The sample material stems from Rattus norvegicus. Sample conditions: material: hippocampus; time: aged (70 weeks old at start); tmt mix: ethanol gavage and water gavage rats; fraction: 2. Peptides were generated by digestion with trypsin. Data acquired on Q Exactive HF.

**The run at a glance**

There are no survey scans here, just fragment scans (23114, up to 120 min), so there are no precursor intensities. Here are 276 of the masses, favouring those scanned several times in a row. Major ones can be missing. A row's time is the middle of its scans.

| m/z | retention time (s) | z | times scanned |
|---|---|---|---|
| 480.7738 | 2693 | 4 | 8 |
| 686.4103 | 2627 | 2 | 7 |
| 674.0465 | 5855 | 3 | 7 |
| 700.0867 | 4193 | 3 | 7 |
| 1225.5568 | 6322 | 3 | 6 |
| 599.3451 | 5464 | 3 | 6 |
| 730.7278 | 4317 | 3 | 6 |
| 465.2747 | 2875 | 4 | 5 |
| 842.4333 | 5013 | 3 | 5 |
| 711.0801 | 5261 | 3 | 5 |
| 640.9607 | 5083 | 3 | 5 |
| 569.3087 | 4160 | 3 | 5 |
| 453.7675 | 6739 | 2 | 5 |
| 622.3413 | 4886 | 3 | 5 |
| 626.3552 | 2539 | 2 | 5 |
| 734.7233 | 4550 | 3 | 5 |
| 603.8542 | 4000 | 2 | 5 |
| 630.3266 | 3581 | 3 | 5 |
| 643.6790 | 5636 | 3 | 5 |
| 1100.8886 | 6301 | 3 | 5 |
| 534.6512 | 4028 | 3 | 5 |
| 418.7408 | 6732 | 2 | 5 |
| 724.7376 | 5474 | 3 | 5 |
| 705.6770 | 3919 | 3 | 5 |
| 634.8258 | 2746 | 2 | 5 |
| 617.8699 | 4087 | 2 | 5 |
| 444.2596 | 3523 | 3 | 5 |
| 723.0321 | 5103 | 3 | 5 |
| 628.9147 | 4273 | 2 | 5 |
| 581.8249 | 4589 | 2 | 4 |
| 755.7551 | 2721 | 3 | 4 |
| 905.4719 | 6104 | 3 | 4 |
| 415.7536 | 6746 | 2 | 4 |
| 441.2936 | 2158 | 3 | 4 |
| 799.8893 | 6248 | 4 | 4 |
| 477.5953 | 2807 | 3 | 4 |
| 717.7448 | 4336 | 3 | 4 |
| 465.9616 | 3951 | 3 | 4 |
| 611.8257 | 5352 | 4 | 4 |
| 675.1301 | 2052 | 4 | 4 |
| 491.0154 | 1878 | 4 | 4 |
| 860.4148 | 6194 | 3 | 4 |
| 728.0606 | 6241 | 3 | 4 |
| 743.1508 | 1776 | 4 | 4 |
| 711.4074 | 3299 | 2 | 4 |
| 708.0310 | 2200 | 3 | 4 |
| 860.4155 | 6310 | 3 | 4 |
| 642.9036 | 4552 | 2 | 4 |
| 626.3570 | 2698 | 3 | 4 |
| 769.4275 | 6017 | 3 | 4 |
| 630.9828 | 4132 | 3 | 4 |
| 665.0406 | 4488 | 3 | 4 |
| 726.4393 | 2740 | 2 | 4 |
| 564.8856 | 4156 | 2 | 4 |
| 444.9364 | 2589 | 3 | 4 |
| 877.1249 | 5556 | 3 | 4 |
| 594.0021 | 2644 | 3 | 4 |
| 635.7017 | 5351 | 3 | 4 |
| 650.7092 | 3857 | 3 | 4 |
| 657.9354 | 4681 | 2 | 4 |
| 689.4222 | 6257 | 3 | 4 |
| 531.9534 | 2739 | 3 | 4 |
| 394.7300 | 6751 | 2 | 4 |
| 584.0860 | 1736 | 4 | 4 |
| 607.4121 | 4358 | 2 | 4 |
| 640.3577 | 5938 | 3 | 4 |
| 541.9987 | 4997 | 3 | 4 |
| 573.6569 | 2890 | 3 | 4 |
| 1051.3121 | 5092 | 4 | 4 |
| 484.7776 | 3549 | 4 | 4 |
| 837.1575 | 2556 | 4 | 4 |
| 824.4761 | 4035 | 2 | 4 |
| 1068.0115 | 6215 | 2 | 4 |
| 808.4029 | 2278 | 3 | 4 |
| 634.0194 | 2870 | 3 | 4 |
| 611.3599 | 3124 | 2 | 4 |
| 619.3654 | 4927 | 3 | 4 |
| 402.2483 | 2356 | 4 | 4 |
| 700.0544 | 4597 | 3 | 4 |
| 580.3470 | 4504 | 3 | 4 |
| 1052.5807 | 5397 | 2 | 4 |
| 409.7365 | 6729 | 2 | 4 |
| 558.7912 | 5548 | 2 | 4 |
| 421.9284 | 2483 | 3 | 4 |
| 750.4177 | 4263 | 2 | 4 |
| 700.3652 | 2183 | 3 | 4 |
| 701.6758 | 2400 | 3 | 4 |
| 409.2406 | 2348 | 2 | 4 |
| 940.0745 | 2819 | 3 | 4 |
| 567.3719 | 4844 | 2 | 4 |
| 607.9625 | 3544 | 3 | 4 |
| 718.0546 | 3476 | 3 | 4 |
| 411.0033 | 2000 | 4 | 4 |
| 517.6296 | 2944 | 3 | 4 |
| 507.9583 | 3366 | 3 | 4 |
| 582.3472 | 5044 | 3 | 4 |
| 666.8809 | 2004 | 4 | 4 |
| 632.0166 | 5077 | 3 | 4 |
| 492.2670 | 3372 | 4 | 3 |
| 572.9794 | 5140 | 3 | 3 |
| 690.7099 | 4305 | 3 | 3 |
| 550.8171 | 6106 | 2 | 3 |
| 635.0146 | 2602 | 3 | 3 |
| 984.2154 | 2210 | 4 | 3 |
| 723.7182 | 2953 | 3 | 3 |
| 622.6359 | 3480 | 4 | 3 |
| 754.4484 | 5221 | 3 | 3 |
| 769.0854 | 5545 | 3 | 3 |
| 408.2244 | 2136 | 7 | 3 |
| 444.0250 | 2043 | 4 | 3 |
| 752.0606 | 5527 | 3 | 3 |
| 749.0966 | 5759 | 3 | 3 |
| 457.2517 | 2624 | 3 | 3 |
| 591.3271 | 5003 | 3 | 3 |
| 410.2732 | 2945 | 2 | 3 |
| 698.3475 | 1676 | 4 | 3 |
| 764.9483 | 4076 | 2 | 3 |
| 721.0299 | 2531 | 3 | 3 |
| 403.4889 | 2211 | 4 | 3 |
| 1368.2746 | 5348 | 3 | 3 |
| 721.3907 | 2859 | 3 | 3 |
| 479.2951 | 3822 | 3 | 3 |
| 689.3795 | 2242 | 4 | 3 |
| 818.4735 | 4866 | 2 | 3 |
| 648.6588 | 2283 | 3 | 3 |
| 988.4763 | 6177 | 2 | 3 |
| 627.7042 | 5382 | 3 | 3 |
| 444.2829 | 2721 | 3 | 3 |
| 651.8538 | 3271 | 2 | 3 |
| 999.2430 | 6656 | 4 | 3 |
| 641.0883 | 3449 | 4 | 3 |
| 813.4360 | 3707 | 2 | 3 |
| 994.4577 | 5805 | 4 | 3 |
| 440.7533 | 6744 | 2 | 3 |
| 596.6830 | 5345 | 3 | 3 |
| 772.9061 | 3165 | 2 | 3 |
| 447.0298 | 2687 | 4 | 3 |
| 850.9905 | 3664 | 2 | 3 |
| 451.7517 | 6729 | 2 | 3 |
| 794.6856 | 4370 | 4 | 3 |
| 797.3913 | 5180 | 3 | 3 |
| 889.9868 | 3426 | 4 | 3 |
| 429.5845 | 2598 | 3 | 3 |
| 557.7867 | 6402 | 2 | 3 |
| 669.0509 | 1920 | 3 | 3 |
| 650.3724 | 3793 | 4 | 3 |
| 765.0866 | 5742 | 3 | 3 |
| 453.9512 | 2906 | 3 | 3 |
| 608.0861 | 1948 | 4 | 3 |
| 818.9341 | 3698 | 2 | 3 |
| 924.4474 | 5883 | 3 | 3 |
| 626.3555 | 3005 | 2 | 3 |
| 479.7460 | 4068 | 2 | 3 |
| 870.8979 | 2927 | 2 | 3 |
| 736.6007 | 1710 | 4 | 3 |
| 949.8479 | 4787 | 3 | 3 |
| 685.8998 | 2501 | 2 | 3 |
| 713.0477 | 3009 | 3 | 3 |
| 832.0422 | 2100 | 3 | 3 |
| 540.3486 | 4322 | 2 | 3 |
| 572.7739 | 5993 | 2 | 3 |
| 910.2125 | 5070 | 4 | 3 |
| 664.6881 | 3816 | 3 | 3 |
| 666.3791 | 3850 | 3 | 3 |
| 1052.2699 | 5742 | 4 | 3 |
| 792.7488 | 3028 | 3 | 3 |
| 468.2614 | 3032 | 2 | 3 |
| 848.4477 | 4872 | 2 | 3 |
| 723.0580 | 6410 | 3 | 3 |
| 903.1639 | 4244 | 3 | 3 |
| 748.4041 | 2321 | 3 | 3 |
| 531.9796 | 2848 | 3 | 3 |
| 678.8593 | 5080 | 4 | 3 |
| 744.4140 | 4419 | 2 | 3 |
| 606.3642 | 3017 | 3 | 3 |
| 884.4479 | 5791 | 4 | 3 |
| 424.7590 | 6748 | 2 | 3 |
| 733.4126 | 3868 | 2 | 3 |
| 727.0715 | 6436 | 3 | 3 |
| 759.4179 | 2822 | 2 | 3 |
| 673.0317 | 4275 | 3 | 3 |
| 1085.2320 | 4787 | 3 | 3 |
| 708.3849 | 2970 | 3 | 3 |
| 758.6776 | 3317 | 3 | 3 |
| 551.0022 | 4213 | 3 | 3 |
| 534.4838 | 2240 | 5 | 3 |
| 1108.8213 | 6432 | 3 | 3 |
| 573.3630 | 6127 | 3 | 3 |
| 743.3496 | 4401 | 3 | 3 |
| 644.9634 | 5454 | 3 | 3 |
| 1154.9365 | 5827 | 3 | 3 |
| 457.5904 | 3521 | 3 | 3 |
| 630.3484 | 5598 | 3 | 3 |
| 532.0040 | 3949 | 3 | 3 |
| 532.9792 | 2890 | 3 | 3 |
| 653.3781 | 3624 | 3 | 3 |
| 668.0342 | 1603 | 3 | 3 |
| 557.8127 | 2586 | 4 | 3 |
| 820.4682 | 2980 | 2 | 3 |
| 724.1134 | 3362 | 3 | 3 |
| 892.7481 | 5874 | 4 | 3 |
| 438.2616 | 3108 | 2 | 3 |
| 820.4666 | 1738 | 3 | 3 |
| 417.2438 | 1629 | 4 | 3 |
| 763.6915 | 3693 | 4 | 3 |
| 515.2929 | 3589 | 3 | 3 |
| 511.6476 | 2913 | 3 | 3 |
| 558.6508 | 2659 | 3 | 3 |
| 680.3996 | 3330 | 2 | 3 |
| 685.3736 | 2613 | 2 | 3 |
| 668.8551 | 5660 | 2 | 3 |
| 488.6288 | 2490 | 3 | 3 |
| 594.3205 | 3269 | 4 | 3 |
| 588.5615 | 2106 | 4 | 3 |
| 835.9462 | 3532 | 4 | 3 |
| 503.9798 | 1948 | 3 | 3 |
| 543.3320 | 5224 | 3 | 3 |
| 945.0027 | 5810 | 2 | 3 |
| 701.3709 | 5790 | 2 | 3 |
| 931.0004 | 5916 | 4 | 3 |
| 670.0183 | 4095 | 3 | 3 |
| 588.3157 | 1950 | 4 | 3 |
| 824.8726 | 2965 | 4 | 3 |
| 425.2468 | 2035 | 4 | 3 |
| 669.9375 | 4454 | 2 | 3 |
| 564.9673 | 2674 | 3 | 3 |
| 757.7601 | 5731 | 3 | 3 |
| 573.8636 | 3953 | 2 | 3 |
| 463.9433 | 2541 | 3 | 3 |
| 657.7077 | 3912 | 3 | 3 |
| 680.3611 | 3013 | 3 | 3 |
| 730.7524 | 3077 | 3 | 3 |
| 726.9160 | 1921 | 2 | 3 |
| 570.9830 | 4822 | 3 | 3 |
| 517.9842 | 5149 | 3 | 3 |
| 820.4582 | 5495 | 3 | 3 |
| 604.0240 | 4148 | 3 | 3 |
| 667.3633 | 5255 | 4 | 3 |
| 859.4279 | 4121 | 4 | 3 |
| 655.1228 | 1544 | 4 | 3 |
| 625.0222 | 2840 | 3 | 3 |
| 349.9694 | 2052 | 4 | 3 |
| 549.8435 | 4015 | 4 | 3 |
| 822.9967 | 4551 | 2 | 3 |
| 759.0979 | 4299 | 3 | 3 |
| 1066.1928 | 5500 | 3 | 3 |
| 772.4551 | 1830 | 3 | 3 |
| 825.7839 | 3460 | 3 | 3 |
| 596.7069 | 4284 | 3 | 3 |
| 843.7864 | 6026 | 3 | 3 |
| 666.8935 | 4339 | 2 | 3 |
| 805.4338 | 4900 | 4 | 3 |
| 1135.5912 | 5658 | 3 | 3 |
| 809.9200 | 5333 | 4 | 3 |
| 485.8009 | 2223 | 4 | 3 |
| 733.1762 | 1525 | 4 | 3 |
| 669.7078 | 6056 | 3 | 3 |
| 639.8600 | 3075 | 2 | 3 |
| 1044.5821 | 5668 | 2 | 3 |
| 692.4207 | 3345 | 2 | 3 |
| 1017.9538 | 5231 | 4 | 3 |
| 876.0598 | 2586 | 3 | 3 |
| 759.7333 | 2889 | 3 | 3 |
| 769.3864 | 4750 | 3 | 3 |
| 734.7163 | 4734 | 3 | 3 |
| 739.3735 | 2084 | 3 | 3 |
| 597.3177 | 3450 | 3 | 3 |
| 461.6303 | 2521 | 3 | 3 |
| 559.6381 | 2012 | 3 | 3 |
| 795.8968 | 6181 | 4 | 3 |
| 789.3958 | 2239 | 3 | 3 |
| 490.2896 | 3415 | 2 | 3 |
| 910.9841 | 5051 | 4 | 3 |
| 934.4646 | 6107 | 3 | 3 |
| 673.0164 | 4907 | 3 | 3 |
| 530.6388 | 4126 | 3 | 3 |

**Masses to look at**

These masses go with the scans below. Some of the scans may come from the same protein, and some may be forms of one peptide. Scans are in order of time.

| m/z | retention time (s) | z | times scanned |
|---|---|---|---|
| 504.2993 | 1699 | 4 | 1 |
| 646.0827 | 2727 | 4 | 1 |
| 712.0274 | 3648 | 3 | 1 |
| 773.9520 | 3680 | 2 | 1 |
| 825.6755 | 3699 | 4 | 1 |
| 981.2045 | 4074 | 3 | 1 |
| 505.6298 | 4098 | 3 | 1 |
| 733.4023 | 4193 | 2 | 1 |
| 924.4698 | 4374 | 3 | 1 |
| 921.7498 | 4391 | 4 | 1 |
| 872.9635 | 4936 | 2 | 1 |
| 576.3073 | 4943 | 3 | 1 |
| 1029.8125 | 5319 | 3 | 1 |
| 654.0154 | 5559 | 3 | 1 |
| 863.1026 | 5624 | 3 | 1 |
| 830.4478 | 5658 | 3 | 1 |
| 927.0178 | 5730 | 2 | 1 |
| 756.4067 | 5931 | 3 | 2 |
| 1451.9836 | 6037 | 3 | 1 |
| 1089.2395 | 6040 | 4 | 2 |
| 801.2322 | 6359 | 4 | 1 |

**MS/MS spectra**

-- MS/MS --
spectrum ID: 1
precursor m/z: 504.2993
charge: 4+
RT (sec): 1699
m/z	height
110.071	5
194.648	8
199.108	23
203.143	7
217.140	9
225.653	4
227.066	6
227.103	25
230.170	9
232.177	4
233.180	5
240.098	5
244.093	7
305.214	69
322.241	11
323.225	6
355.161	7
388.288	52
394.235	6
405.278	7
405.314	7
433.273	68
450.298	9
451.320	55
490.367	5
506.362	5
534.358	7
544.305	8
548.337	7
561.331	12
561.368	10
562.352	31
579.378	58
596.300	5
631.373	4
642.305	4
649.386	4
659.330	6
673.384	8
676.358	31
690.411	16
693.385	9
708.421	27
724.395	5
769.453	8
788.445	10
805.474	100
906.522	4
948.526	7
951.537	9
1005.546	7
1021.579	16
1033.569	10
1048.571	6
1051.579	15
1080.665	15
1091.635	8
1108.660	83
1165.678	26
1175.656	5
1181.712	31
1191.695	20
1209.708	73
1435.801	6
Peptide call: [TMTpro]-QQDK[TMTpro]TPEQK[TMTpro] (confident, 99%)
From: Microtubule-associated protein 1A (Map1a, P34926)
Annotated peaks: 199.108 [internal-TP], 227.103 [internal-PE], 244.093 [internal-QD], 305.214 [whole tag], 355.161 [internal-PEQ], 394.235 [y4-H2O^2], 405.278 [a1], 433.273 [b1], 451.320 [y1], 506.362 [internal-K[TMTpro]T-CO], 534.358 [internal-K[TMTpro]T], 544.305 [b2-NH3], 548.337 [internal-DK[TMTpro]], 561.331 [b2], 561.368 [y2-H2O], 562.352 [y2-NH3], 579.378 [y2], 631.373 [internal-DK[TMTpro]T-H2O], 649.386 [internal-DK[TMTpro]T], 659.330 [b3-NH3], 676.358 [b3], 690.411 [y3-H2O], 708.421 [y3], 788.445 [y4-NH3], 805.474 [y4], 906.522 [y5], 1080.665 [a4], 1091.635 [b4-NH3], 1108.660 [b4], 1181.712 [a5], 1191.695 [b5-H2O], 1209.708 [b5], 1435.801 [b7]

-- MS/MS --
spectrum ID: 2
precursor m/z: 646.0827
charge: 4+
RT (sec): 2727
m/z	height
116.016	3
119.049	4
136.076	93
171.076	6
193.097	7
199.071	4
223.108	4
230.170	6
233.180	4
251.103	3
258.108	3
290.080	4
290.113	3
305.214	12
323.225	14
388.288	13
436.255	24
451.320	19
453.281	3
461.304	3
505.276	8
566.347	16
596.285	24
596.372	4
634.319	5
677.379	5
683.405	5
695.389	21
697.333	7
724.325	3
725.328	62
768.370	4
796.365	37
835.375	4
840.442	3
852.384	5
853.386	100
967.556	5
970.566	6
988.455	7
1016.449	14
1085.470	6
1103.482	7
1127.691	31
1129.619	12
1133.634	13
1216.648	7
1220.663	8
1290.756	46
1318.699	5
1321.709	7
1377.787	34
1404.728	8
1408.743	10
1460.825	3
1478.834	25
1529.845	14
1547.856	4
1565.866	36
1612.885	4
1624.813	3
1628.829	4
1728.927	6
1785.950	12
Peptide call: [TMTpro]-MC[Carbamidomethyl]EAGYSTSYK[TMTpro]EDK[TMTpro] (confident, 99%)
From: Cathepsin B (Ctsb, P00787)
Annotated peaks: 136.076 [imm Y], 223.108 [internal-YS-CO], 251.103 [internal-YS], 258.108 [internal-EAG], 290.080 [internal-C[Carbamidomethyl]E], 305.214 [whole tag], 436.255 [b1], 451.320 [y1], 566.347 [y2], 596.285 [b2], 596.372 [internal-YK[TMTpro]], 677.379 [y3-H2O], 683.405 [internal-SYK[TMTpro]], 695.389 [y3], 697.333 [a3], 725.328 [b3], 768.370 [a4], 796.365 [b4], 835.375 [b5-H2O], 840.442 [internal-YK[TMTpro]ED], 853.386 [b5], 988.455 [a6], 1016.449 [b6], 1085.470 [b7-H2O], 1103.482 [b7], 1127.691 [y4], 1290.756 [y5], 1377.787 [y6], 1460.825 [y7-H2O], 1478.834 [y7], 1547.856 [y8-H2O], 1565.866 [y8], 1728.927 [y9], 1785.950 [y10]

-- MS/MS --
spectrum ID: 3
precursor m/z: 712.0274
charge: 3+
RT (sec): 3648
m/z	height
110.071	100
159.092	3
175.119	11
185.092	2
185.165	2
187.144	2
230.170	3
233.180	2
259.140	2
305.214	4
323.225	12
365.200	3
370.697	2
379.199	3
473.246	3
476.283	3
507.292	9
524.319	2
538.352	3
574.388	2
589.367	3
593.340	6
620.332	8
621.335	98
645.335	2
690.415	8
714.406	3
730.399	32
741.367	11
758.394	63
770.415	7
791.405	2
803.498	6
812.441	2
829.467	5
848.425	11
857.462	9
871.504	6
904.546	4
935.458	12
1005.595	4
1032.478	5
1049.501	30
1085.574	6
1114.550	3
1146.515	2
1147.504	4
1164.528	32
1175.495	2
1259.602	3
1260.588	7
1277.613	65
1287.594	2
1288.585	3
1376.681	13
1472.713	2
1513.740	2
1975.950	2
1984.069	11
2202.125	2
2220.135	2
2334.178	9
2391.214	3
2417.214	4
Peptide call: [TMTpro]-MANHVLDNSGEWSLTR (confident, 99%)
From: Dephospho-CoA kinase domain-containing protein (Dcakd, Q6AY55)
Annotated peaks: 110.071 [imm H], 159.092 [imm W], 175.119 [y1], 259.140 [y2-NH3], 305.214 [whole tag], 370.697 [b4-H2O^2], 476.283 [y4], 507.292 [b2], 593.340 [a3], 621.335 [b3], 645.335 [y5-NH3], 730.399 [a4], 741.367 [b4-NH3], 758.394 [b4], 791.405 [y6], 829.467 [a5], 848.425 [y7], 857.462 [b5], 935.458 [y8], 1032.478 [y9-NH3], 1049.501 [y9], 1085.574 [b7], 1146.515 [y10-H2O], 1147.504 [y10-NH3], 1164.528 [y10], 1259.602 [y11-H2O], 1260.588 [y11-NH3], 1277.613 [y11], 1376.681 [y12], 1472.713 [b11], 1513.740 [y13]

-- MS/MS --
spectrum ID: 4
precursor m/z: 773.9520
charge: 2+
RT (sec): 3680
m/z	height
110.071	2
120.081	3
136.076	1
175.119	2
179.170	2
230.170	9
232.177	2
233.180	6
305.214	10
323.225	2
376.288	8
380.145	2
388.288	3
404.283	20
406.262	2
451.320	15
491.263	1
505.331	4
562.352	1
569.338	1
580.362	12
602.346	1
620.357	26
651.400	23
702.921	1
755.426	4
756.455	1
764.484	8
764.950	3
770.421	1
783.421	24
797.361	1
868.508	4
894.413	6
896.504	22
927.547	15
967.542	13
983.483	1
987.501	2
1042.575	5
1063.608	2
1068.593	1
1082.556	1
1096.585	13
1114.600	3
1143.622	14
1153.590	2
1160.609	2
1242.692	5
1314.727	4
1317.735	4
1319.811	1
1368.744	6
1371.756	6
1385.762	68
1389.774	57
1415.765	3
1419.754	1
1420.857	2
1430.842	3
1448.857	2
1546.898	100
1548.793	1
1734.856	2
Peptide call: [TMTpro]-VTDYIAEK[TMTpro] (confident, 99%)
From: Exocyst complex component 7 (Exoc7, O54922)
Annotated peaks: 136.076 [imm Y], 305.214 [whole tag], 376.288 [a1], 380.145 [internal-TDY], 404.283 [b1], 451.320 [y1], 505.331 [b2], 562.352 [y2-H2O], 580.362 [y2], 602.346 [b3-H2O], 620.357 [b3], 651.400 [y3], 755.426 [a4], 764.484 [y4], 764.950 [prec-H2O^2], 783.421 [b4], 868.508 [a5], 896.504 [b5], 927.547 [y5], 967.542 [b6], 1042.575 [y6], 1068.593 [a7], 1096.585 [b7], 1143.622 [y7], 1546.898 [prec]

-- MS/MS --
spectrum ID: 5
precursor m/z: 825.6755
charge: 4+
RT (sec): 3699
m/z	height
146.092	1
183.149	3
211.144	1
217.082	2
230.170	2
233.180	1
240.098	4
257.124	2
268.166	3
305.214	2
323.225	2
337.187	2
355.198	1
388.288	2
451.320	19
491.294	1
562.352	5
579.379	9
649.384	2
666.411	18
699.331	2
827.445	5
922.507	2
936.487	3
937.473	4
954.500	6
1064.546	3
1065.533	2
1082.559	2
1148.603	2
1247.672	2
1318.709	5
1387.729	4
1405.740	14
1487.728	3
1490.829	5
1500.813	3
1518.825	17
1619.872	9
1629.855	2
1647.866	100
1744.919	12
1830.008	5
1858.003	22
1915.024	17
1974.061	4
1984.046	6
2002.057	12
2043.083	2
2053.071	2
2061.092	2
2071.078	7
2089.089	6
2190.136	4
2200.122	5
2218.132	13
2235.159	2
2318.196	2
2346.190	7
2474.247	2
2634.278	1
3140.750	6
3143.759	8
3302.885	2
Peptide call: [TMTpro]-WSSTRPEVASIEPLGSSEQQC[Carbamidomethyl]SQK[TMTpro] (confident, 99%)
From: Nuclear pore membrane glycoprotein 210 (Nup210, P11654)
Annotated peaks: 183.149 [internal-PL-CO], 211.144 [internal-PL], 217.082 [internal-SE], 257.124 [internal-QQ], 268.166 [internal-PLG], 305.214 [whole tag], 355.198 [internal-PLGS], 451.320 [y1], 491.294 [b1], 562.352 [y2-NH3], 579.379 [y2], 649.384 [y3-NH3], 666.411 [y3], 922.507 [b5], 936.487 [y5-H2O], 937.473 [y5-NH3], 954.500 [y5], 1064.546 [y6-H2O], 1065.533 [y6-NH3], 1082.559 [y6], 1148.603 [b7], 1247.672 [b8], 1318.709 [b9], 1387.729 [b10-H2O], 1405.740 [b10], 1490.829 [a11], 1500.813 [b11-H2O], 1518.825 [b11], 1619.872 [a12], 1629.855 [b12-H2O], 1647.866 [b12], 1744.919 [b13], 1830.008 [a14], 1858.003 [b14], 1915.024 [b15], 1974.061 [a16], 1984.046 [b16-H2O], 2002.057 [b16], 2061.092 [a17], 2071.078 [b17-H2O], 2089.089 [b17], 2190.136 [a18], 2200.122 [b18-H2O], 2218.132 [b18], 2318.196 [a19], 2346.190 [b19], 2474.247 [b20], 2634.278 [b21]

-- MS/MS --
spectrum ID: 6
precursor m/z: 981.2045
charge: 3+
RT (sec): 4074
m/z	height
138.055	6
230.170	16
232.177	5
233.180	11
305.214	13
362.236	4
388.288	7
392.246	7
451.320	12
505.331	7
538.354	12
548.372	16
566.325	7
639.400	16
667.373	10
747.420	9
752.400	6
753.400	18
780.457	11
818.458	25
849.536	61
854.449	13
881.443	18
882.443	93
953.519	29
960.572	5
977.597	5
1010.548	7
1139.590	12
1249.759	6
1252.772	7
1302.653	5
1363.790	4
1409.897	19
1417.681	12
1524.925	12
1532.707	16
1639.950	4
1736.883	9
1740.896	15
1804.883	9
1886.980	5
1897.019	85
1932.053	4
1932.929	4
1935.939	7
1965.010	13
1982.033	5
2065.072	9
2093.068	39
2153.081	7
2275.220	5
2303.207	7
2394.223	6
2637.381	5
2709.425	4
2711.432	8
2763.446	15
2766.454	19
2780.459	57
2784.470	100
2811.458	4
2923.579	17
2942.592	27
Peptide call: [TMTpro]-GGFTLTEEYDDK[TMTpro]QPLTSK[TMTpro] (confident, 99%)
From: a variant or close relative of Sodium/calcium exchanger 1 (Slc8a1, Q01728)
Annotated peaks: 305.214 [whole tag], 362.236 [b1], 451.320 [y1], 538.354 [y2], 566.325 [b3], 639.400 [y3], 667.373 [b4], 780.457 [b5], 849.536 [y5], 960.572 [y6-NH3], 977.597 [y6], 1010.548 [b7], 1139.590 [b8], 1302.653 [b9], 1409.897 [y7], 1417.681 [b10], 1524.925 [y8], 1532.707 [b11], 1639.950 [y9], 1932.053 [y11], 1965.010 [b12], 2065.072 [a13], 2093.068 [b13], 2275.220 [y14], 2303.207 [b15]

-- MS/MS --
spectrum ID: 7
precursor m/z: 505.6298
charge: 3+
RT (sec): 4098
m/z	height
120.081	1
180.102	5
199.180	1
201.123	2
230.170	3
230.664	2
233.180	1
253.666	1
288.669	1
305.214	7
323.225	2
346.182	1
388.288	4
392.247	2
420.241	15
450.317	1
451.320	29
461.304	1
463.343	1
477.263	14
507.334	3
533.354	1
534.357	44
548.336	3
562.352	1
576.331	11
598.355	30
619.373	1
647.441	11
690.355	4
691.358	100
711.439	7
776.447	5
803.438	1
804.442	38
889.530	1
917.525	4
Peptide call: [TMTpro]-N[Deamidated]GVDLLM[Oxidation]K[TMTpro] (confident, 99%)
From: Actin-related protein 2/3 complex subunit 5 (Arpc5, Q4KLF8)
Annotated peaks: 305.214 [whole tag], 392.247 [a1], 420.241 [b1], 451.320 [y1], 477.263 [b2], 534.357 [y2-CH4SO], 548.336 [a3], 576.331 [b3], 598.355 [y2], 647.441 [y3-CH4SO], 691.358 [b4], 711.439 [y3], 776.447 [a5], 804.442 [b5], 889.530 [a6], 917.525 [b6]

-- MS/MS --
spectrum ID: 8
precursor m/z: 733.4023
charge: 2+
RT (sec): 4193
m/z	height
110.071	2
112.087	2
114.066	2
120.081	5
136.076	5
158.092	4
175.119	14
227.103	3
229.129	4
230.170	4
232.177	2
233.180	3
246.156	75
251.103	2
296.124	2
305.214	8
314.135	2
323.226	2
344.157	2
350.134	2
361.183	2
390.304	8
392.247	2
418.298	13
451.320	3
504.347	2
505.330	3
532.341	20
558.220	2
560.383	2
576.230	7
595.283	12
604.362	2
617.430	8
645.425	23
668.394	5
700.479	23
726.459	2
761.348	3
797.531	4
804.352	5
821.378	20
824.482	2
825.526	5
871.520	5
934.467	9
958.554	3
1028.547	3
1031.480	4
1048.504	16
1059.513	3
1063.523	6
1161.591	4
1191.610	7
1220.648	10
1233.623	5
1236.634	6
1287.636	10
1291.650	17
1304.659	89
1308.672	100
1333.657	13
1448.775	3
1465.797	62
Peptide call: [TMTpro]-INLPESFDAR (confident, 99%)
From: Cathepsin B (Ctsb, P00787)
Annotated peaks: 112.087 [imm R-NH3], 120.081 [imm F], 158.092 [y1-NH3], 175.119 [y1], 229.129 [y2-NH3], 246.156 [y2], 296.124 [internal-PES-H2O], 305.214 [whole tag], 314.135 [internal-PES], 344.157 [y3-NH3], 350.134 [internal-SFD], 361.183 [y3], 390.304 [a1], 418.298 [b1], 504.347 [a2], 532.341 [b2], 576.230 [internal-PESFD], 595.283 [y5], 617.430 [a3], 645.425 [b3], 804.352 [y7-NH3], 821.378 [y7], 871.520 [b5], 934.467 [y8], 958.554 [b6], 1031.480 [y9-NH3], 1048.504 [y9], 1220.648 [b8], 1465.797 [prec]

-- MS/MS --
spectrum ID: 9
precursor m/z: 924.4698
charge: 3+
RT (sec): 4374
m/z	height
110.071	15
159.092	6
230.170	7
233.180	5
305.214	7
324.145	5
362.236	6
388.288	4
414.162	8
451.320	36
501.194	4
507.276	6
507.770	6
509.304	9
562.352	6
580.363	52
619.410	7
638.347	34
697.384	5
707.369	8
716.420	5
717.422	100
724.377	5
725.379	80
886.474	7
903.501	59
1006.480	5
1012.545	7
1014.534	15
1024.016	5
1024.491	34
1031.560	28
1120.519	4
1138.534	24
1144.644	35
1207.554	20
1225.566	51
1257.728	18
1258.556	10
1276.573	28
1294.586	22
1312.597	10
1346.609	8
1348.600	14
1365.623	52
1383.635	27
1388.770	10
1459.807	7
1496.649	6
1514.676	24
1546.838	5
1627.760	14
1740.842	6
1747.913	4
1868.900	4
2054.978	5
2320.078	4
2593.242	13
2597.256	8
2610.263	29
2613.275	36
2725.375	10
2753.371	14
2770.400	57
Peptide call: [TMTpro]-GFESPSDNSSAMLLQWHEK[TMTpro] (confident, 99%)
From: Actin-related protein 2/3 complex subunit 5 (Arpc5, Q4KLF8)
Annotated peaks: 110.071 [imm H], 159.092 [imm W], 305.214 [whole tag], 324.145 [internal-WH], 362.236 [b1], 414.162 [internal-PSDN], 451.320 [y1], 501.194 [internal-PSDNS], 507.276 [y5-H2O^2], 507.770 [y5-NH3^2], 509.304 [b2], 562.352 [y2-H2O], 580.363 [y2], 638.347 [b3], 697.384 [a4], 707.369 [b4-H2O], 717.422 [y3], 725.379 [b4], 886.474 [y4-NH3], 903.501 [y4], 1006.480 [b7-H2O], 1014.534 [y5-NH3], 1024.016 [y15^2], 1024.491 [b7], 1031.560 [y5], 1120.519 [b8-H2O], 1138.534 [b8], 1144.644 [y6], 1207.554 [b9-H2O], 1225.566 [b9], 1257.728 [y7], 1294.586 [b10-H2O], 1312.597 [b10], 1365.623 [b11-H2O], 1383.635 [b11], 1388.770 [y8], 1459.807 [y9], 1514.676 [b12], 1546.838 [y10], 1627.760 [b13], 1740.842 [b14], 1747.913 [y12], 1868.900 [b15], 2054.978 [b16]

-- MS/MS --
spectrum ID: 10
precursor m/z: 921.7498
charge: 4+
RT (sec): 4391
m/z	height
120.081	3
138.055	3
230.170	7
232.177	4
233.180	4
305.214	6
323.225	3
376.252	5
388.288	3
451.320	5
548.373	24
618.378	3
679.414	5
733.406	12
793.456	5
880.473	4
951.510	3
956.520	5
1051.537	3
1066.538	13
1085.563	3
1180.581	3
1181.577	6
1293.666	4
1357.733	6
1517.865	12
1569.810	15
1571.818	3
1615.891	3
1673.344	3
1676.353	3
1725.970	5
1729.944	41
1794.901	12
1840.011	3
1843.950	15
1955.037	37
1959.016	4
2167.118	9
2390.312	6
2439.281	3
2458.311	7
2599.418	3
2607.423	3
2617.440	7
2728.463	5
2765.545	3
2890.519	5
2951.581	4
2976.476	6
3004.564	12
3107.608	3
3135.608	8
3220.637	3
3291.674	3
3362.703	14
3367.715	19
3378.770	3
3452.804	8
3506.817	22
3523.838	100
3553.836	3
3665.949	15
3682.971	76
Peptide call: [TMTpro]-ALEDFADNIK[TMTpro]NDPDK[TMTpro]EYNMPK[TMTpro] (confident, 99%)
From: Exocyst complex component 7 (Exoc7, O54922)
Annotated peaks: 120.081 [imm F], 305.214 [whole tag], 376.252 [b1], 451.320 [y1], 548.373 [y2], 618.378 [b3], 679.414 [y3], 733.406 [b4], 793.456 [y4], 880.473 [b5], 951.510 [b6], 956.520 [y5], 1051.537 [internal-PDK[TMTpro]EYN], 1066.538 [b7], 1085.563 [y6], 1180.581 [b8], 1293.666 [b9], 1517.865 [y7], 1725.970 [b10], 1729.944 [y9], 1840.011 [b11], 1955.037 [b12], 1959.016 [y11], 2167.118 [b14], 2599.418 [b15], 2728.463 [b16], 2951.581 [y17]

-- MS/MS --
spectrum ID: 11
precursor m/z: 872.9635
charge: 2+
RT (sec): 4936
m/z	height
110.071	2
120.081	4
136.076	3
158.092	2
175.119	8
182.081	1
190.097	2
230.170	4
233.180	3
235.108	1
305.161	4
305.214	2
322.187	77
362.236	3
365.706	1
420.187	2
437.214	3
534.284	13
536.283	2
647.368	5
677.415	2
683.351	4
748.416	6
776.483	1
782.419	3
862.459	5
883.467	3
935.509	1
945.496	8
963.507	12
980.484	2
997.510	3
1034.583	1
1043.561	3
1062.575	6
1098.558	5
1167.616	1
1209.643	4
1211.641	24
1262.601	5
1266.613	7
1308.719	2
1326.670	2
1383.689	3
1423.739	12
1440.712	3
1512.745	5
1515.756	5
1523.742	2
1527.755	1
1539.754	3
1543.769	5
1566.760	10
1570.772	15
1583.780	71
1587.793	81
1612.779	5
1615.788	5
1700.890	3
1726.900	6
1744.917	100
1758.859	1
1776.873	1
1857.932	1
Peptide call: [TMTpro]-GGDLTNTVFVDFR (confident, 99%)
From: Sodium/calcium exchanger 1 (Slc8a1, Q01728)
Annotated peaks: 120.081 [imm F], 158.092 [y1-NH3], 175.119 [y1], 305.161 [y2-NH3], 305.214 [whole tag], 322.187 [y2], 362.236 [b1], 420.187 [y3-NH3], 437.214 [y3], 534.284 [b3], 536.283 [y4], 647.368 [b4], 683.351 [y5], 748.416 [b5], 782.419 [y6], 862.459 [b6], 883.467 [y7], 935.509 [a7], 945.496 [b7-H2O], 963.507 [b7], 980.484 [y8-NH3], 997.510 [y8], 1034.583 [a8], 1062.575 [b8], 1098.558 [y9], 1209.643 [b9], 1211.641 [y10], 1308.719 [b10], 1326.670 [y11], 1383.689 [y12], 1423.739 [b11], 1744.917 [prec]

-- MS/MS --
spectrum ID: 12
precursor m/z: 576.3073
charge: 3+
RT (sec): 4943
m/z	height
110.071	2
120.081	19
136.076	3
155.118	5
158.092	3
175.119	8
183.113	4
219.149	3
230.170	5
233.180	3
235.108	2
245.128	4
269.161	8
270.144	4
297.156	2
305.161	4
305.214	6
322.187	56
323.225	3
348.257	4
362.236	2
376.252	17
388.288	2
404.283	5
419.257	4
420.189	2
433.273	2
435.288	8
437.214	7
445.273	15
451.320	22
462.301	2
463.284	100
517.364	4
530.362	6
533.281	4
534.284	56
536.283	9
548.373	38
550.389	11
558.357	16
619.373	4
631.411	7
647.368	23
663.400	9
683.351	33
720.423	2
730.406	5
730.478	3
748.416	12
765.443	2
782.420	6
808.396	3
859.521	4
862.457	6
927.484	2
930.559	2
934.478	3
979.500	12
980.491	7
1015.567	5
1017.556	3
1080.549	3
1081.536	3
Against scan 11, this peptide measures about 18.01 Da lighter. Shared peaks include scan 11's b5, b6, y1, y2, y3, y4, y5 and y6. Moved by the same mass: that scan's y8 to 979.500, y9 to 1080.549.
Peptide call: [TMTpro]-GGDLTNT[Dehydrated]VFVDFR (fairly confident, 90%)
From: Sodium/calcium exchanger 1 (Slc8a1, Q01728)
Annotated peaks: 120.081 [imm F], 155.118 [internal-T[Dehydrated]V-CO], 158.092 [y1-NH3], 175.119 [y1], 183.113 [internal-T[Dehydrated]V], 297.156 [internal-NT[Dehydrated]V], 305.161 [y2-NH3], 305.214 [whole tag], 322.187 [y2], 362.236 [b1], 419.257 [b2], 420.189 [y3-NH3], 437.214 [y3], 534.284 [b3], 536.283 [y4], 619.373 [a4], 647.368 [b4], 683.351 [y5], 720.423 [a5], 730.406 [b5-H2O], 748.416 [b5], 782.420 [y6], 862.457 [b6], 927.484 [b7-H2O], 979.500 [y8], 1080.549 [y9]

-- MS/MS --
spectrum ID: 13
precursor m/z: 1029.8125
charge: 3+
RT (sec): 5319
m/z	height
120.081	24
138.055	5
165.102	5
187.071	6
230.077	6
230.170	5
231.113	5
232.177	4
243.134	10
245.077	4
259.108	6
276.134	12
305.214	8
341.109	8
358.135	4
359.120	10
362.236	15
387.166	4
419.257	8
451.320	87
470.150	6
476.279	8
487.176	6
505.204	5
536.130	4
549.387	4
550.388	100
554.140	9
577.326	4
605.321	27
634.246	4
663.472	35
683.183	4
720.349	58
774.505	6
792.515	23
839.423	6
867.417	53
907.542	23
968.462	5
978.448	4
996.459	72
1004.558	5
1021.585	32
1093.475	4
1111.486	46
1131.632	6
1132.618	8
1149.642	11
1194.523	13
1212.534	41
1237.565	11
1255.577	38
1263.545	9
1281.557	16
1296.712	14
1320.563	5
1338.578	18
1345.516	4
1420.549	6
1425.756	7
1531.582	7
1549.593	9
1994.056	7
Peptide call: [TMTpro]-GGGEDFEDTC[Trioxidation]GELEFQNDEIVK[TMTpro] (fairly confident, 90%)
From: Sodium/calcium exchanger 1 (Slc8a1, Q01728)
Annotated peaks: 120.081 [imm F], 187.071 [internal-GE], 230.077 [internal-ND], 243.134 [internal-EL], 245.077 [internal-ED], 276.134 [internal-FQ], 305.214 [whole tag], 341.109 [internal-NDE-H2O], 358.135 [internal-QND], 359.120 [internal-NDE], 362.236 [b1], 419.257 [b2], 451.320 [y1], 476.279 [b3], 487.176 [internal-QNDE], 505.204 [internal-FQND], 550.388 [y2], 577.326 [a4], 605.321 [b4], 663.472 [y3], 720.349 [b5], 774.505 [y4-H2O], 792.515 [y4], 839.423 [a6], 867.417 [b6], 907.542 [y5], 968.462 [a7], 978.448 [b7-H2O], 996.459 [b7], 1004.558 [y6-NH3], 1021.585 [y6], 1093.475 [b8-H2O], 1111.486 [b8], 1131.632 [y7-H2O], 1132.618 [y7-NH3], 1149.642 [y7], 1194.523 [b9-H2O], 1212.534 [b9], 1296.712 [y8], 1345.516 [b10-H2O], 1420.549 [b11], 1425.756 [y9], 1531.582 [b12-H2O], 1549.593 [b12]

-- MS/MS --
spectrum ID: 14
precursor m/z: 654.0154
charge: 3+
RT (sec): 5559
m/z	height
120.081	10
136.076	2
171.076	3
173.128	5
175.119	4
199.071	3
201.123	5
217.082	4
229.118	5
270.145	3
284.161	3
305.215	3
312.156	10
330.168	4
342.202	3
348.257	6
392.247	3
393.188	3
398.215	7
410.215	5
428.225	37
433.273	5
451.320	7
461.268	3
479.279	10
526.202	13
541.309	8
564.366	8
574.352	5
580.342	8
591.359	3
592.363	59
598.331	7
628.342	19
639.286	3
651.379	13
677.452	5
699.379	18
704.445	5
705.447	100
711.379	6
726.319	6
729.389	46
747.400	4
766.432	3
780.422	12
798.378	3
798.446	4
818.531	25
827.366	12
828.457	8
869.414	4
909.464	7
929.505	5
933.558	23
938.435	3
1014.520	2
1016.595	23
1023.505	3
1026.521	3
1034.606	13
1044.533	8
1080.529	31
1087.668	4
Peptide call: [TMTpro]-SSLLLDTVTSIPSS[Phospho]R (tentative, 50%); else [TMTpro]-SSLLLDTVTSIPS[Phospho]SR (tentative, 50%)
Same sequence; the site is what is uncertain.
From: Microtubule-associated protein 1A (Map1a, P34926)
Annotated peaks, taking the likeliest candidate: 173.128 [internal-SL-CO], 175.119 [y1], 199.071 [internal-DT-H2O], 201.123 [internal-SL], 217.082 [internal-DT], 229.118 [internal-LD], 305.215 [whole tag], 312.156 [internal-LDT-H2O], 330.168 [internal-LDT], 342.202 [internal-LLD], 392.247 [b1], 428.225 [y4-H3PO4], 461.268 [b2-H2O], 479.279 [b2], 526.202 [y4], 541.309 [y5-H3PO4], 564.366 [a3], 574.352 [b3-H2O], 592.363 [b3], 628.342 [y6-H3PO4], 639.286 [y5], 677.452 [a4], 705.447 [b4], 726.319 [y6], 729.389 [y7-H3PO4], 818.531 [b5], 827.366 [y7], 828.457 [y8-H3PO4], 929.505 [y9-H3PO4], 933.558 [b6], 1016.595 [b7-H2O], 1034.606 [b7], 1044.533 [y10-H3PO4]

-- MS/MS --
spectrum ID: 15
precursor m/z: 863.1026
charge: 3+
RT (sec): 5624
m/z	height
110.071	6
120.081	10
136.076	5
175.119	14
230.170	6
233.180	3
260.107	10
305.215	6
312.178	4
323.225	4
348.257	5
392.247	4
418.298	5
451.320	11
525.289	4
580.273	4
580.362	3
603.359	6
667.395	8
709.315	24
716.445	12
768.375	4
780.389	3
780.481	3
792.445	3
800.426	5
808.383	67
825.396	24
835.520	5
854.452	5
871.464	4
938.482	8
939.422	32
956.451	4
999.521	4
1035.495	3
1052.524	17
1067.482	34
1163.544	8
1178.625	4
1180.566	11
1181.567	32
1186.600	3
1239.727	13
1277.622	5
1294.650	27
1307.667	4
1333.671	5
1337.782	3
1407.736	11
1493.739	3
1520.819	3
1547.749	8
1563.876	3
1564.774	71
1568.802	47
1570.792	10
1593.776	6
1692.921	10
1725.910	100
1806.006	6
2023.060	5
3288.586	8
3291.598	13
Peptide call: [TMTpro]-C[Carbamidomethyl]DEVMQLLLENLGNENVHR (confident, 99%)
From: Importin subunit beta-1 (Kpnb1, P52296)
Annotated peaks: 110.071 [imm H], 175.119 [y1], 260.107 [internal-MQ], 305.215 [whole tag], 312.178 [y2], 525.289 [y4], 580.273 [b2], 709.315 [b3], 768.375 [y6], 780.389 [a4], 808.383 [b4], 825.396 [y7], 938.482 [y8], 939.422 [b5], 1035.495 [y9-NH3], 1052.524 [y9], 1067.482 [b6], 1163.544 [b7-NH3], 1180.566 [b7], 1181.567 [y10], 1277.622 [y11-NH3], 1294.650 [y11], 1407.736 [y12], 1520.819 [y13]

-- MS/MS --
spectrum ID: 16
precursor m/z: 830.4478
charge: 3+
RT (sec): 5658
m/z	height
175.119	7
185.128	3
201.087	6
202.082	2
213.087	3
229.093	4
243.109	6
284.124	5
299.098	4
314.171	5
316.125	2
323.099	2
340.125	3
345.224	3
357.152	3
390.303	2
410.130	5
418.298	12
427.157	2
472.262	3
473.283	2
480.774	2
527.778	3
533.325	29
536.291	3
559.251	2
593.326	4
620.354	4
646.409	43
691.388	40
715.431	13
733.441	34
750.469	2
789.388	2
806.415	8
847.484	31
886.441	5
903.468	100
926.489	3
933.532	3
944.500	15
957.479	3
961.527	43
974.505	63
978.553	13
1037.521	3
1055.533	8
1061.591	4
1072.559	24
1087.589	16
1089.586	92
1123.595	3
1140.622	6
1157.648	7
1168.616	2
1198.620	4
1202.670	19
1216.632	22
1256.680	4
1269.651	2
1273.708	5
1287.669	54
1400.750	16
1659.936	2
Peptide call: [TMTpro]-IDLSNNQIAEIAPDAFQGLR (confident, 99%)
From: Slit homolog 1 protein (Slit1, O88279)
Annotated peaks: 175.119 [y1], 185.128 [internal-IA], 201.087 [internal-AE], 202.082 [internal-SN], 213.087 [internal-PD], 229.093 [internal-NN], 243.109 [internal-NQ], 284.124 [internal-APD], 314.171 [internal-IAE], 316.125 [internal-SNN], 345.224 [y3], 357.152 [internal-NNQ], 390.303 [a1], 418.298 [b1], 473.283 [y4], 533.325 [b2], 559.251 [internal-PDAFQ], 620.354 [y5], 646.409 [b3], 691.388 [y6], 715.431 [b4-H2O], 733.441 [b4], 789.388 [y7-NH3], 806.415 [y7], 847.484 [b5], 886.441 [y8-NH3], 903.468 [y8], 933.532 [a6], 944.500 [b6-NH3], 957.479 [y9-NH3], 961.527 [b6], 974.505 [y9], 1061.591 [a7], 1072.559 [b7-NH3], 1087.589 [y10], 1089.586 [b7], 1198.620 [y11-H2O], 1202.670 [b8], 1216.632 [y11], 1256.680 [b9-NH3], 1269.651 [y12-H2O], 1273.708 [b9], 1287.669 [y12], 1400.750 [y13]

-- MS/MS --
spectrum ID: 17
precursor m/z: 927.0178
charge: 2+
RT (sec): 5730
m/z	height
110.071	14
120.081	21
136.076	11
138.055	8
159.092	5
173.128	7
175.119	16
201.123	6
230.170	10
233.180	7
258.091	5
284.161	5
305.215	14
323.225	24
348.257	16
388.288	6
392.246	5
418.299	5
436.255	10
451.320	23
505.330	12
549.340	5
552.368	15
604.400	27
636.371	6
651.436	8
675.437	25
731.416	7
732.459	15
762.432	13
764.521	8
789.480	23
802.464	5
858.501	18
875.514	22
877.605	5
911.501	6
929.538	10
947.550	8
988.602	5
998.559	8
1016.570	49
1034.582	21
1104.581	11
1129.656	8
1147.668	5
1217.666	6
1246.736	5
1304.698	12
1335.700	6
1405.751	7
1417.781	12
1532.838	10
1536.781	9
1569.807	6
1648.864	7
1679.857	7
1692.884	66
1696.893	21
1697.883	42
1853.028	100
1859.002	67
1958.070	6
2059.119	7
Peptide call: [TMTpro]-MLSLSGGGPFSNLLR (fairly confident, 85%)
From: Failed axon connections homolog (Faxc, D3ZAT9)
Annotated peaks: 120.081 [imm F], 175.119 [y1], 305.215 [whole tag], 436.255 [b1], 549.340 [b2], 636.371 [b3], 731.416 [y6-H2O], 1104.581 [y11], 1217.666 [y12], 1304.698 [y13], 1417.781 [y14], 1853.028 [prec]

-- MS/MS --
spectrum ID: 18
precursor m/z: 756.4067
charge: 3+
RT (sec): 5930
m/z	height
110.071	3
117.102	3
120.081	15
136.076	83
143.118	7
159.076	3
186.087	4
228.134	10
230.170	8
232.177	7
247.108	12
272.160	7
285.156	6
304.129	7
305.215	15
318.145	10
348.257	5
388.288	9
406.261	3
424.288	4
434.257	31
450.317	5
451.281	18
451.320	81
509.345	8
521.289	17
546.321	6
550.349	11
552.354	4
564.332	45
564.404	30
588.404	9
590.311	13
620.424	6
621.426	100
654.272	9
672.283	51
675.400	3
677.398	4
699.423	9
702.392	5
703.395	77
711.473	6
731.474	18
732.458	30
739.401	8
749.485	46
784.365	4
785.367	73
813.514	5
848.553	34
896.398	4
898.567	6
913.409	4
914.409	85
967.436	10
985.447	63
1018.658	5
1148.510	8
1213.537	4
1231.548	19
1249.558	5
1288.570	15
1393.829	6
Peptide call: [TMTpro]-ESC[Trioxidation]LEAYTGIVQGLK[TMTpro] (fairly confident, 90%)
From: Importin subunit beta-1 (Kpnb1, P52296)
Annotated peaks: 136.076 [imm Y], 159.076 [internal-TG], 186.087 [internal-QG], 228.134 [internal-VQ], 272.160 [internal-TGI], 285.156 [internal-VQG], 305.215 [whole tag], 406.261 [a1], 434.257 [b1], 451.320 [y1], 521.289 [b2], 564.404 [y2], 621.426 [y3], 654.272 [b3-H2O], 672.283 [b3], 731.474 [y4-H2O], 732.458 [y4-NH3], 749.485 [y4], 785.367 [b4], 848.553 [y5], 896.398 [b5-H2O], 914.409 [b5], 967.436 [b6-H2O], 985.447 [b6], 1018.658 [y7], 1148.510 [b7], 1231.548 [b8-H2O], 1249.558 [b8], 1288.570 [b9-H2O]

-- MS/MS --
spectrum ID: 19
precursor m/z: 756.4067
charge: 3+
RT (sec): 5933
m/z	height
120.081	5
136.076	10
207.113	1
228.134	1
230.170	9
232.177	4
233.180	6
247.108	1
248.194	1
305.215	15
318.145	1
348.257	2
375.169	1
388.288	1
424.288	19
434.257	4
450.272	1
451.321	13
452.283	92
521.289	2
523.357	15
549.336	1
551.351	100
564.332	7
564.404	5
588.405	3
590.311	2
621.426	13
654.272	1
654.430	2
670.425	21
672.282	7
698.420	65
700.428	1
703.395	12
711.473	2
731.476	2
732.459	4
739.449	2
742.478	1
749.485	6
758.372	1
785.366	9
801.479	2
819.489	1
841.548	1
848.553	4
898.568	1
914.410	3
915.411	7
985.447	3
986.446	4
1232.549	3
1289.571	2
Same precursor as scan 18 and at about the same time. Recurring here: scan 18's b4, b5, b6, y1, y2, y3, y4 and y5.
Peptide call: [TMTpro]-ESC[Trioxidation]LEAYTGIVQGLK[TMTpro] (fairly confident, 90%)
From: Importin subunit beta-1 (Kpnb1, P52296)
Annotated peaks: 136.076 [imm Y], 305.215 [whole tag], 434.257 [b1], 451.321 [y1], 521.289 [b2], 551.351 [y8-H2O^2], 564.404 [y2], 621.426 [y3], 654.272 [b3-H2O], 672.282 [b3], 731.476 [y4-H2O], 732.459 [y4-NH3], 749.485 [y4], 785.366 [b4], 848.553 [y5], 914.410 [b5], 985.447 [b6]

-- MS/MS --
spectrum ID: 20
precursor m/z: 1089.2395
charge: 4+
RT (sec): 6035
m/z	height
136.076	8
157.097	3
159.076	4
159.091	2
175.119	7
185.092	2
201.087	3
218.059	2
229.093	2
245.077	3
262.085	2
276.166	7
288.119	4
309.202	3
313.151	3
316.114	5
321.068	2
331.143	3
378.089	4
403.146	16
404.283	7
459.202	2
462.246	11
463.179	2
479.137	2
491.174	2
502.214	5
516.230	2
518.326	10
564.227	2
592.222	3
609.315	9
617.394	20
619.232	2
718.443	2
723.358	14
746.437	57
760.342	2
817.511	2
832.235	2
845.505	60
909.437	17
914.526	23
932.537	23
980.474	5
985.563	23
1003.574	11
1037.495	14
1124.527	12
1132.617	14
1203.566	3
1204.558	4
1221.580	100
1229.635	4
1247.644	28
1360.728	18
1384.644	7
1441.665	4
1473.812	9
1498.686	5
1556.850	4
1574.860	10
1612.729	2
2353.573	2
Peptide call: [TMTpro]-VNVEVSAEDLLTC[Carbamidomethyl]C[Carbamidomethyl]GIQC[Carbamidomethyl]GDGC[Carbamidomethyl]NGGYPSGAWNFWTR (confident, 99%)
From: Cathepsin B (Ctsb, P00787)
Annotated peaks: 136.076 [imm Y], 157.097 [internal-PS-CO], 159.076 [internal-SA], 159.091 [imm W], 175.119 [y1], 185.092 [internal-PS], 201.087 [internal-AE], 218.059 [internal-C[Carbamidomethyl]G], 229.093 [internal-NGG], 245.077 [internal-ED], 262.085 [internal-TC[Carbamidomethyl]], 276.166 [y2], 288.119 [internal-SAE], 313.151 [internal-PSGA], 316.114 [internal-AED], 321.068 [internal-C[Carbamidomethyl]C[Carbamidomethyl]], 331.143 [internal-C[Carbamidomethyl]GI], 378.089 [internal-C[Carbamidomethyl]C[Carbamidomethyl]G], 403.146 [internal-SAED], 404.283 [b1], 459.202 [internal-C[Carbamidomethyl]GIQ], 462.246 [y3], 479.137 [internal-TC[Carbamidomethyl]C[Carbamidomethyl]G], 491.174 [internal-C[Carbamidomethyl]C[Carbamidomethyl]GI], 518.326 [b2], 609.315 [y4], 617.394 [b3], 718.443 [a4], 723.358 [y5], 746.437 [b4], 817.511 [a5], 845.505 [b5], 909.437 [y6], 914.526 [b6-H2O], 932.537 [b6], 980.474 [y7], 985.563 [b7-H2O], 1003.574 [b7], 1037.495 [y8], 1124.527 [y9], 1132.617 [b8], 1203.566 [y10-H2O], 1204.558 [y10-NH3], 1221.580 [y10], 1229.635 [b9-H2O], 1247.644 [b9], 1360.728 [b10], 1384.644 [y11], 1441.665 [y12], 1473.812 [b11], 1498.686 [y13], 1556.850 [b12-H2O], 1574.860 [b12], 1612.729 [y14]

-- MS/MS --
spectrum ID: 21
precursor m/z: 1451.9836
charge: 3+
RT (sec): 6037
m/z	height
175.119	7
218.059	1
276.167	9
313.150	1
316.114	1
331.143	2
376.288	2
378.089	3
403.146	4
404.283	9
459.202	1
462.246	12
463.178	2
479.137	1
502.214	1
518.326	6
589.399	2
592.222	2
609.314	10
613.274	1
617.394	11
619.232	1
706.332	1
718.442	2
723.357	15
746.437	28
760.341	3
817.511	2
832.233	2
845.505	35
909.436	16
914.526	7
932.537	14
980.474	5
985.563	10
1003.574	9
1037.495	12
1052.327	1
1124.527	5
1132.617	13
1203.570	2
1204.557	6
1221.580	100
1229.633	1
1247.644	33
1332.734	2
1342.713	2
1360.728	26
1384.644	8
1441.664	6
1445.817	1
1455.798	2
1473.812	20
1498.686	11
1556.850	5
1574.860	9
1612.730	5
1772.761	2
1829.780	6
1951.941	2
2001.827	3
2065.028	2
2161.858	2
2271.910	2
The same neutral mass as scan 20, at another charge and at about the same time. The peaks in common include that scan's y7, y8, y9, y10, y11, y12, y13 and y14.
Peptide call: [TMTpro]-VNVEVSAEDLLTC[Carbamidomethyl]C[Carbamidomethyl]GIQC[Carbamidomethyl]GDGC[Carbamidomethyl]NGGYPSGAWNFWTR (confident, 99%)
From: Cathepsin B (Ctsb, P00787)
Annotated peaks: 175.119 [y1], 218.059 [internal-C[Carbamidomethyl]G], 276.167 [y2], 313.150 [internal-PSGA], 316.114 [internal-AED], 331.143 [internal-C[Carbamidomethyl]GI], 376.288 [a1], 378.089 [internal-C[Carbamidomethyl]C[Carbamidomethyl]G], 403.146 [internal-SAED], 404.283 [b1], 459.202 [internal-C[Carbamidomethyl]GIQ], 462.246 [y3], 479.137 [internal-TC[Carbamidomethyl]C[Carbamidomethyl]G], 518.326 [b2], 589.399 [a3], 609.314 [y4], 613.274 [internal-PSGAWN], 617.394 [b3], 706.332 [y5-NH3], 718.442 [a4], 723.357 [y5], 746.437 [b4], 817.511 [a5], 845.505 [b5], 909.436 [y6], 914.526 [b6-H2O], 932.537 [b6], 980.474 [y7], 985.563 [b7-H2O], 1003.574 [b7], 1037.495 [y8], 1124.527 [y9], 1132.617 [b8], 1203.570 [y10-H2O], 1204.557 [y10-NH3], 1221.580 [y10], 1229.633 [b9-H2O], 1247.644 [b9], 1332.734 [a10], 1342.713 [b10-H2O], 1360.728 [b10], 1384.644 [y11], 1441.664 [y12], 1445.817 [a11], 1455.798 [b11-H2O], 1473.812 [b11], 1498.686 [y13], 1556.850 [b12-H2O], 1574.860 [b12], 1612.730 [y14], 1772.761 [y15], 1829.780 [y16], 1951.941 [b15], 2001.827 [y18], 2065.028 [b16], 2161.858 [y19], 2271.910 [y20-H2O]

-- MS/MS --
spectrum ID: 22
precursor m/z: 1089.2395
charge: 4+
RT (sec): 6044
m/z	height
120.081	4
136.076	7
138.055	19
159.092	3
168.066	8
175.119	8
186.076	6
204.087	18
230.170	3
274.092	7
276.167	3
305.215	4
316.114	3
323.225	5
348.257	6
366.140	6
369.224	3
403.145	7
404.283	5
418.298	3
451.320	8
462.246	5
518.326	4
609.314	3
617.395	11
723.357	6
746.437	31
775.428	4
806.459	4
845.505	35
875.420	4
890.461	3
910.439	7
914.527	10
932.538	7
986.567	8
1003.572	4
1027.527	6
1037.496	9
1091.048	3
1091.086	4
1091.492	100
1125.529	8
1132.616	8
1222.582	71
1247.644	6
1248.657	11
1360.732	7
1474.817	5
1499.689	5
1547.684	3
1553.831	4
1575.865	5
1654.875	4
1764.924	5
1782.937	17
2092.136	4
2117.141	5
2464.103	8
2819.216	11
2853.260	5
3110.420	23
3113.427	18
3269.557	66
The same precursor as scan 20 and at about the same time. The peaks in common include scan 20's b9, b10, y1, y2, y3, y4, y5 and y8.
Peptide call: [TMTpro]-VNVEVSAEDLLTC[Carbamidomethyl]C[Carbamidomethyl]GIQC[Carbamidomethyl]GDGC[Carbamidomethyl]NGGYPSGAWNFWTR (fairly confident, 90%)
From: Cathepsin B (Ctsb, P00787)
Annotated peaks: 120.081 [imm F], 136.076 [imm Y], 159.092 [imm W], 175.119 [y1], 276.167 [y2], 305.215 [whole tag], 316.114 [internal-AED], 403.145 [internal-SAED], 404.283 [b1], 462.246 [y3], 518.326 [b2], 609.314 [y4], 617.395 [b3], 723.357 [y5], 746.437 [b4], 845.505 [b5], 914.527 [b6-H2O], 932.538 [b6], 1003.572 [b7], 1037.496 [y8], 1132.616 [b8], 1247.644 [b9], 1360.732 [b10]

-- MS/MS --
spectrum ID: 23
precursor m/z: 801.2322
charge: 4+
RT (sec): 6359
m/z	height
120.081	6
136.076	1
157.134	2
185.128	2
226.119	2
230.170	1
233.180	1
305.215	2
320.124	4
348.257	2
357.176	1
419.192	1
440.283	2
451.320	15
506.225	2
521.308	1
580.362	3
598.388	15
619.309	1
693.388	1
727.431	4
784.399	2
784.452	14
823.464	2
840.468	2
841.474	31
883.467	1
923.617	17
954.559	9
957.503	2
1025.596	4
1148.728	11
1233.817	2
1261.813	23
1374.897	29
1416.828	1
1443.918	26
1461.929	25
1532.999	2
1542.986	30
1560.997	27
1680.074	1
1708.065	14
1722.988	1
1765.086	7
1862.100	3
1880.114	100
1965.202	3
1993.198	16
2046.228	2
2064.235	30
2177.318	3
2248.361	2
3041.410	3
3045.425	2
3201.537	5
Peptide call: [TMTpro]-SVK[TMTpro]PQILSVFGDIALAIGGEFK[TMTpro] (confident, 99%)
From: a variant or close relative of Importin subunit beta-1 (Kpnb1, P52296)
Annotated peaks: 120.081 [imm F], 157.134 [internal-IA-CO], 185.128 [internal-IA], 226.119 [internal-PQ], 305.215 [whole tag], 320.124 [internal-FGD], 357.176 [internal-GDIA], 419.192 [internal-VFGD], 451.320 [y1], 598.388 [y2], 727.431 [y3], 784.452 [y4], 823.464 [y5-H2O], 841.474 [y5], 923.617 [b3], 954.559 [y6], 1025.596 [y7], 1148.728 [b5], 1233.817 [a6], 1261.813 [b6], 1374.897 [b7], 1443.918 [b8-H2O], 1461.929 [b8], 1532.999 [a9], 1542.986 [b9-H2O], 1560.997 [b9], 1680.074 [a10], 1708.065 [b10], 1722.988 [y14-H2O], 1765.086 [b11], 1862.100 [b12-H2O], 1880.114 [b12], 1965.202 [a13], 1993.198 [b13], 2046.228 [b14-H2O], 2064.235 [b14], 2177.318 [b15], 2248.361 [b16]

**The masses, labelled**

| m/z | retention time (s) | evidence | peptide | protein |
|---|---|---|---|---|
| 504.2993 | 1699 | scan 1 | [TMTpro]-QQDK[TMTpro]TPEQK[TMTpro] | Map1a |
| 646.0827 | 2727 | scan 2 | [TMTpro]-MC[Carbamidomethyl]EAGYSTSYK[TMTpro]EDK[TMTpro] | Ctsb |
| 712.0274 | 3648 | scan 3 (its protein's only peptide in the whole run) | [TMTpro]-MANHVLDNSGEWSLTR | Dcakd (rests on one peptide) |
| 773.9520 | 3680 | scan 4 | [TMTpro]-VTDYIAEK[TMTpro] | Exoc7 |
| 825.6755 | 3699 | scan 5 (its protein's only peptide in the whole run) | [TMTpro]-WSSTRPEVASIEPLGSSEQQC[Carbamidomethyl]SQK[TMTpro] | Nup210 (rests on one peptide) |
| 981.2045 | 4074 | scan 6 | [TMTpro]-GGFTLTEEYDDK[TMTpro]QPLTSK[TMTpro] | a variant or close relative of Slc8a1 |
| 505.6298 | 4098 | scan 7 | [TMTpro]-N[Deamidated]GVDLLM[Oxidation]K[TMTpro] | Arpc5 |
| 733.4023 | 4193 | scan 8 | [TMTpro]-INLPESFDAR | Ctsb |
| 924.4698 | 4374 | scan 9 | [TMTpro]-GFESPSDNSSAMLLQWHEK[TMTpro] | Arpc5 |
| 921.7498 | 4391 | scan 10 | [TMTpro]-ALEDFADNIK[TMTpro]NDPDK[TMTpro]EYNMPK[TMTpro] | Exoc7 |
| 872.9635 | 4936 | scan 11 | [TMTpro]-GGDLTNTVFVDFR | Slc8a1 |
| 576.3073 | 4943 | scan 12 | [TMTpro]-GGDLTNT[Dehydrated]VFVDFR | Slc8a1 |
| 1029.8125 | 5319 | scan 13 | [TMTpro]-GGGEDFEDTC[Trioxidation]GELEFQNDEIVK[TMTpro] | Slc8a1 |
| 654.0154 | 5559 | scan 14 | [TMTpro]-SSLLLDTVTSIPSS[Phospho]R (site uncertain) | Map1a |
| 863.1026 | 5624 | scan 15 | [TMTpro]-C[Carbamidomethyl]DEVMQLLLENLGNENVHR | Kpnb1 |
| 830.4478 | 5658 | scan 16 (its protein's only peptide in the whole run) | [TMTpro]-IDLSNNQIAEIAPDAFQGLR | Slit1 (rests on one peptide) |
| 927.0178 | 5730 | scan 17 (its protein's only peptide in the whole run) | [TMTpro]-MLSLSGGGPFSNLLR | Faxc (rests on one peptide) |
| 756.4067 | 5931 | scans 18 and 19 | [TMTpro]-ESC[Trioxidation]LEAYTGIVQGLK[TMTpro] | Kpnb1 |
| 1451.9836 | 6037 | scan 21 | [TMTpro]-VNVEVSAEDLLTC[Carbamidomethyl]C[Carbamidomethyl]GIQC[Carbamidomethyl]GDGC[Carbamidomethyl]NGGYPSGAWNFWTR | Ctsb |
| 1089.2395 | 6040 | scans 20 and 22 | [TMTpro]-VNVEVSAEDLLTC[Carbamidomethyl]C[Carbamidomethyl]GIQC[Carbamidomethyl]GDGC[Carbamidomethyl]NGGYPSGAWNFWTR | Ctsb |
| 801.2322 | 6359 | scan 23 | [TMTpro]-SVK[TMTpro]PQILSVFGDIALAIGGEFK[TMTpro] | a variant or close relative of Kpnb1 |

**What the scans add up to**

- Scans 1 and 14: 2 peptides of Microtubule-associated protein 1A (Map1a, P34926). These scans cover residues 863-877 and 1371-1379 of its 2774 residues.
- Scans 2, 8, 20, 21 and 22: 3 peptides of Cathepsin B (Ctsb, P00787). These scans cover residues 78-87, 129-164 and 210-223 of its 339 residues.
- Scans 4 and 10: 2 peptides of Exocyst complex component 7 (Exoc7, O54922). These scans cover residues 393-413 and 544-551 of its 653 residues.
- Scans 6, 11, 12 and 13: 3 peptides of Sodium/calcium exchanger 1 (Slc8a1, Q01728) or of its close relatives.
- Scans 7 and 9: 2 peptides of Actin-related protein 2/3 complex subunit 5 (Arpc5, Q4KLF8). These scans cover residues 101-108 and 113-131 of its 151 residues.
- Scans 15, 18, 19 and 23: 3 peptides of Importin subunit beta-1 (Kpnb1, P52296) or of its close relatives.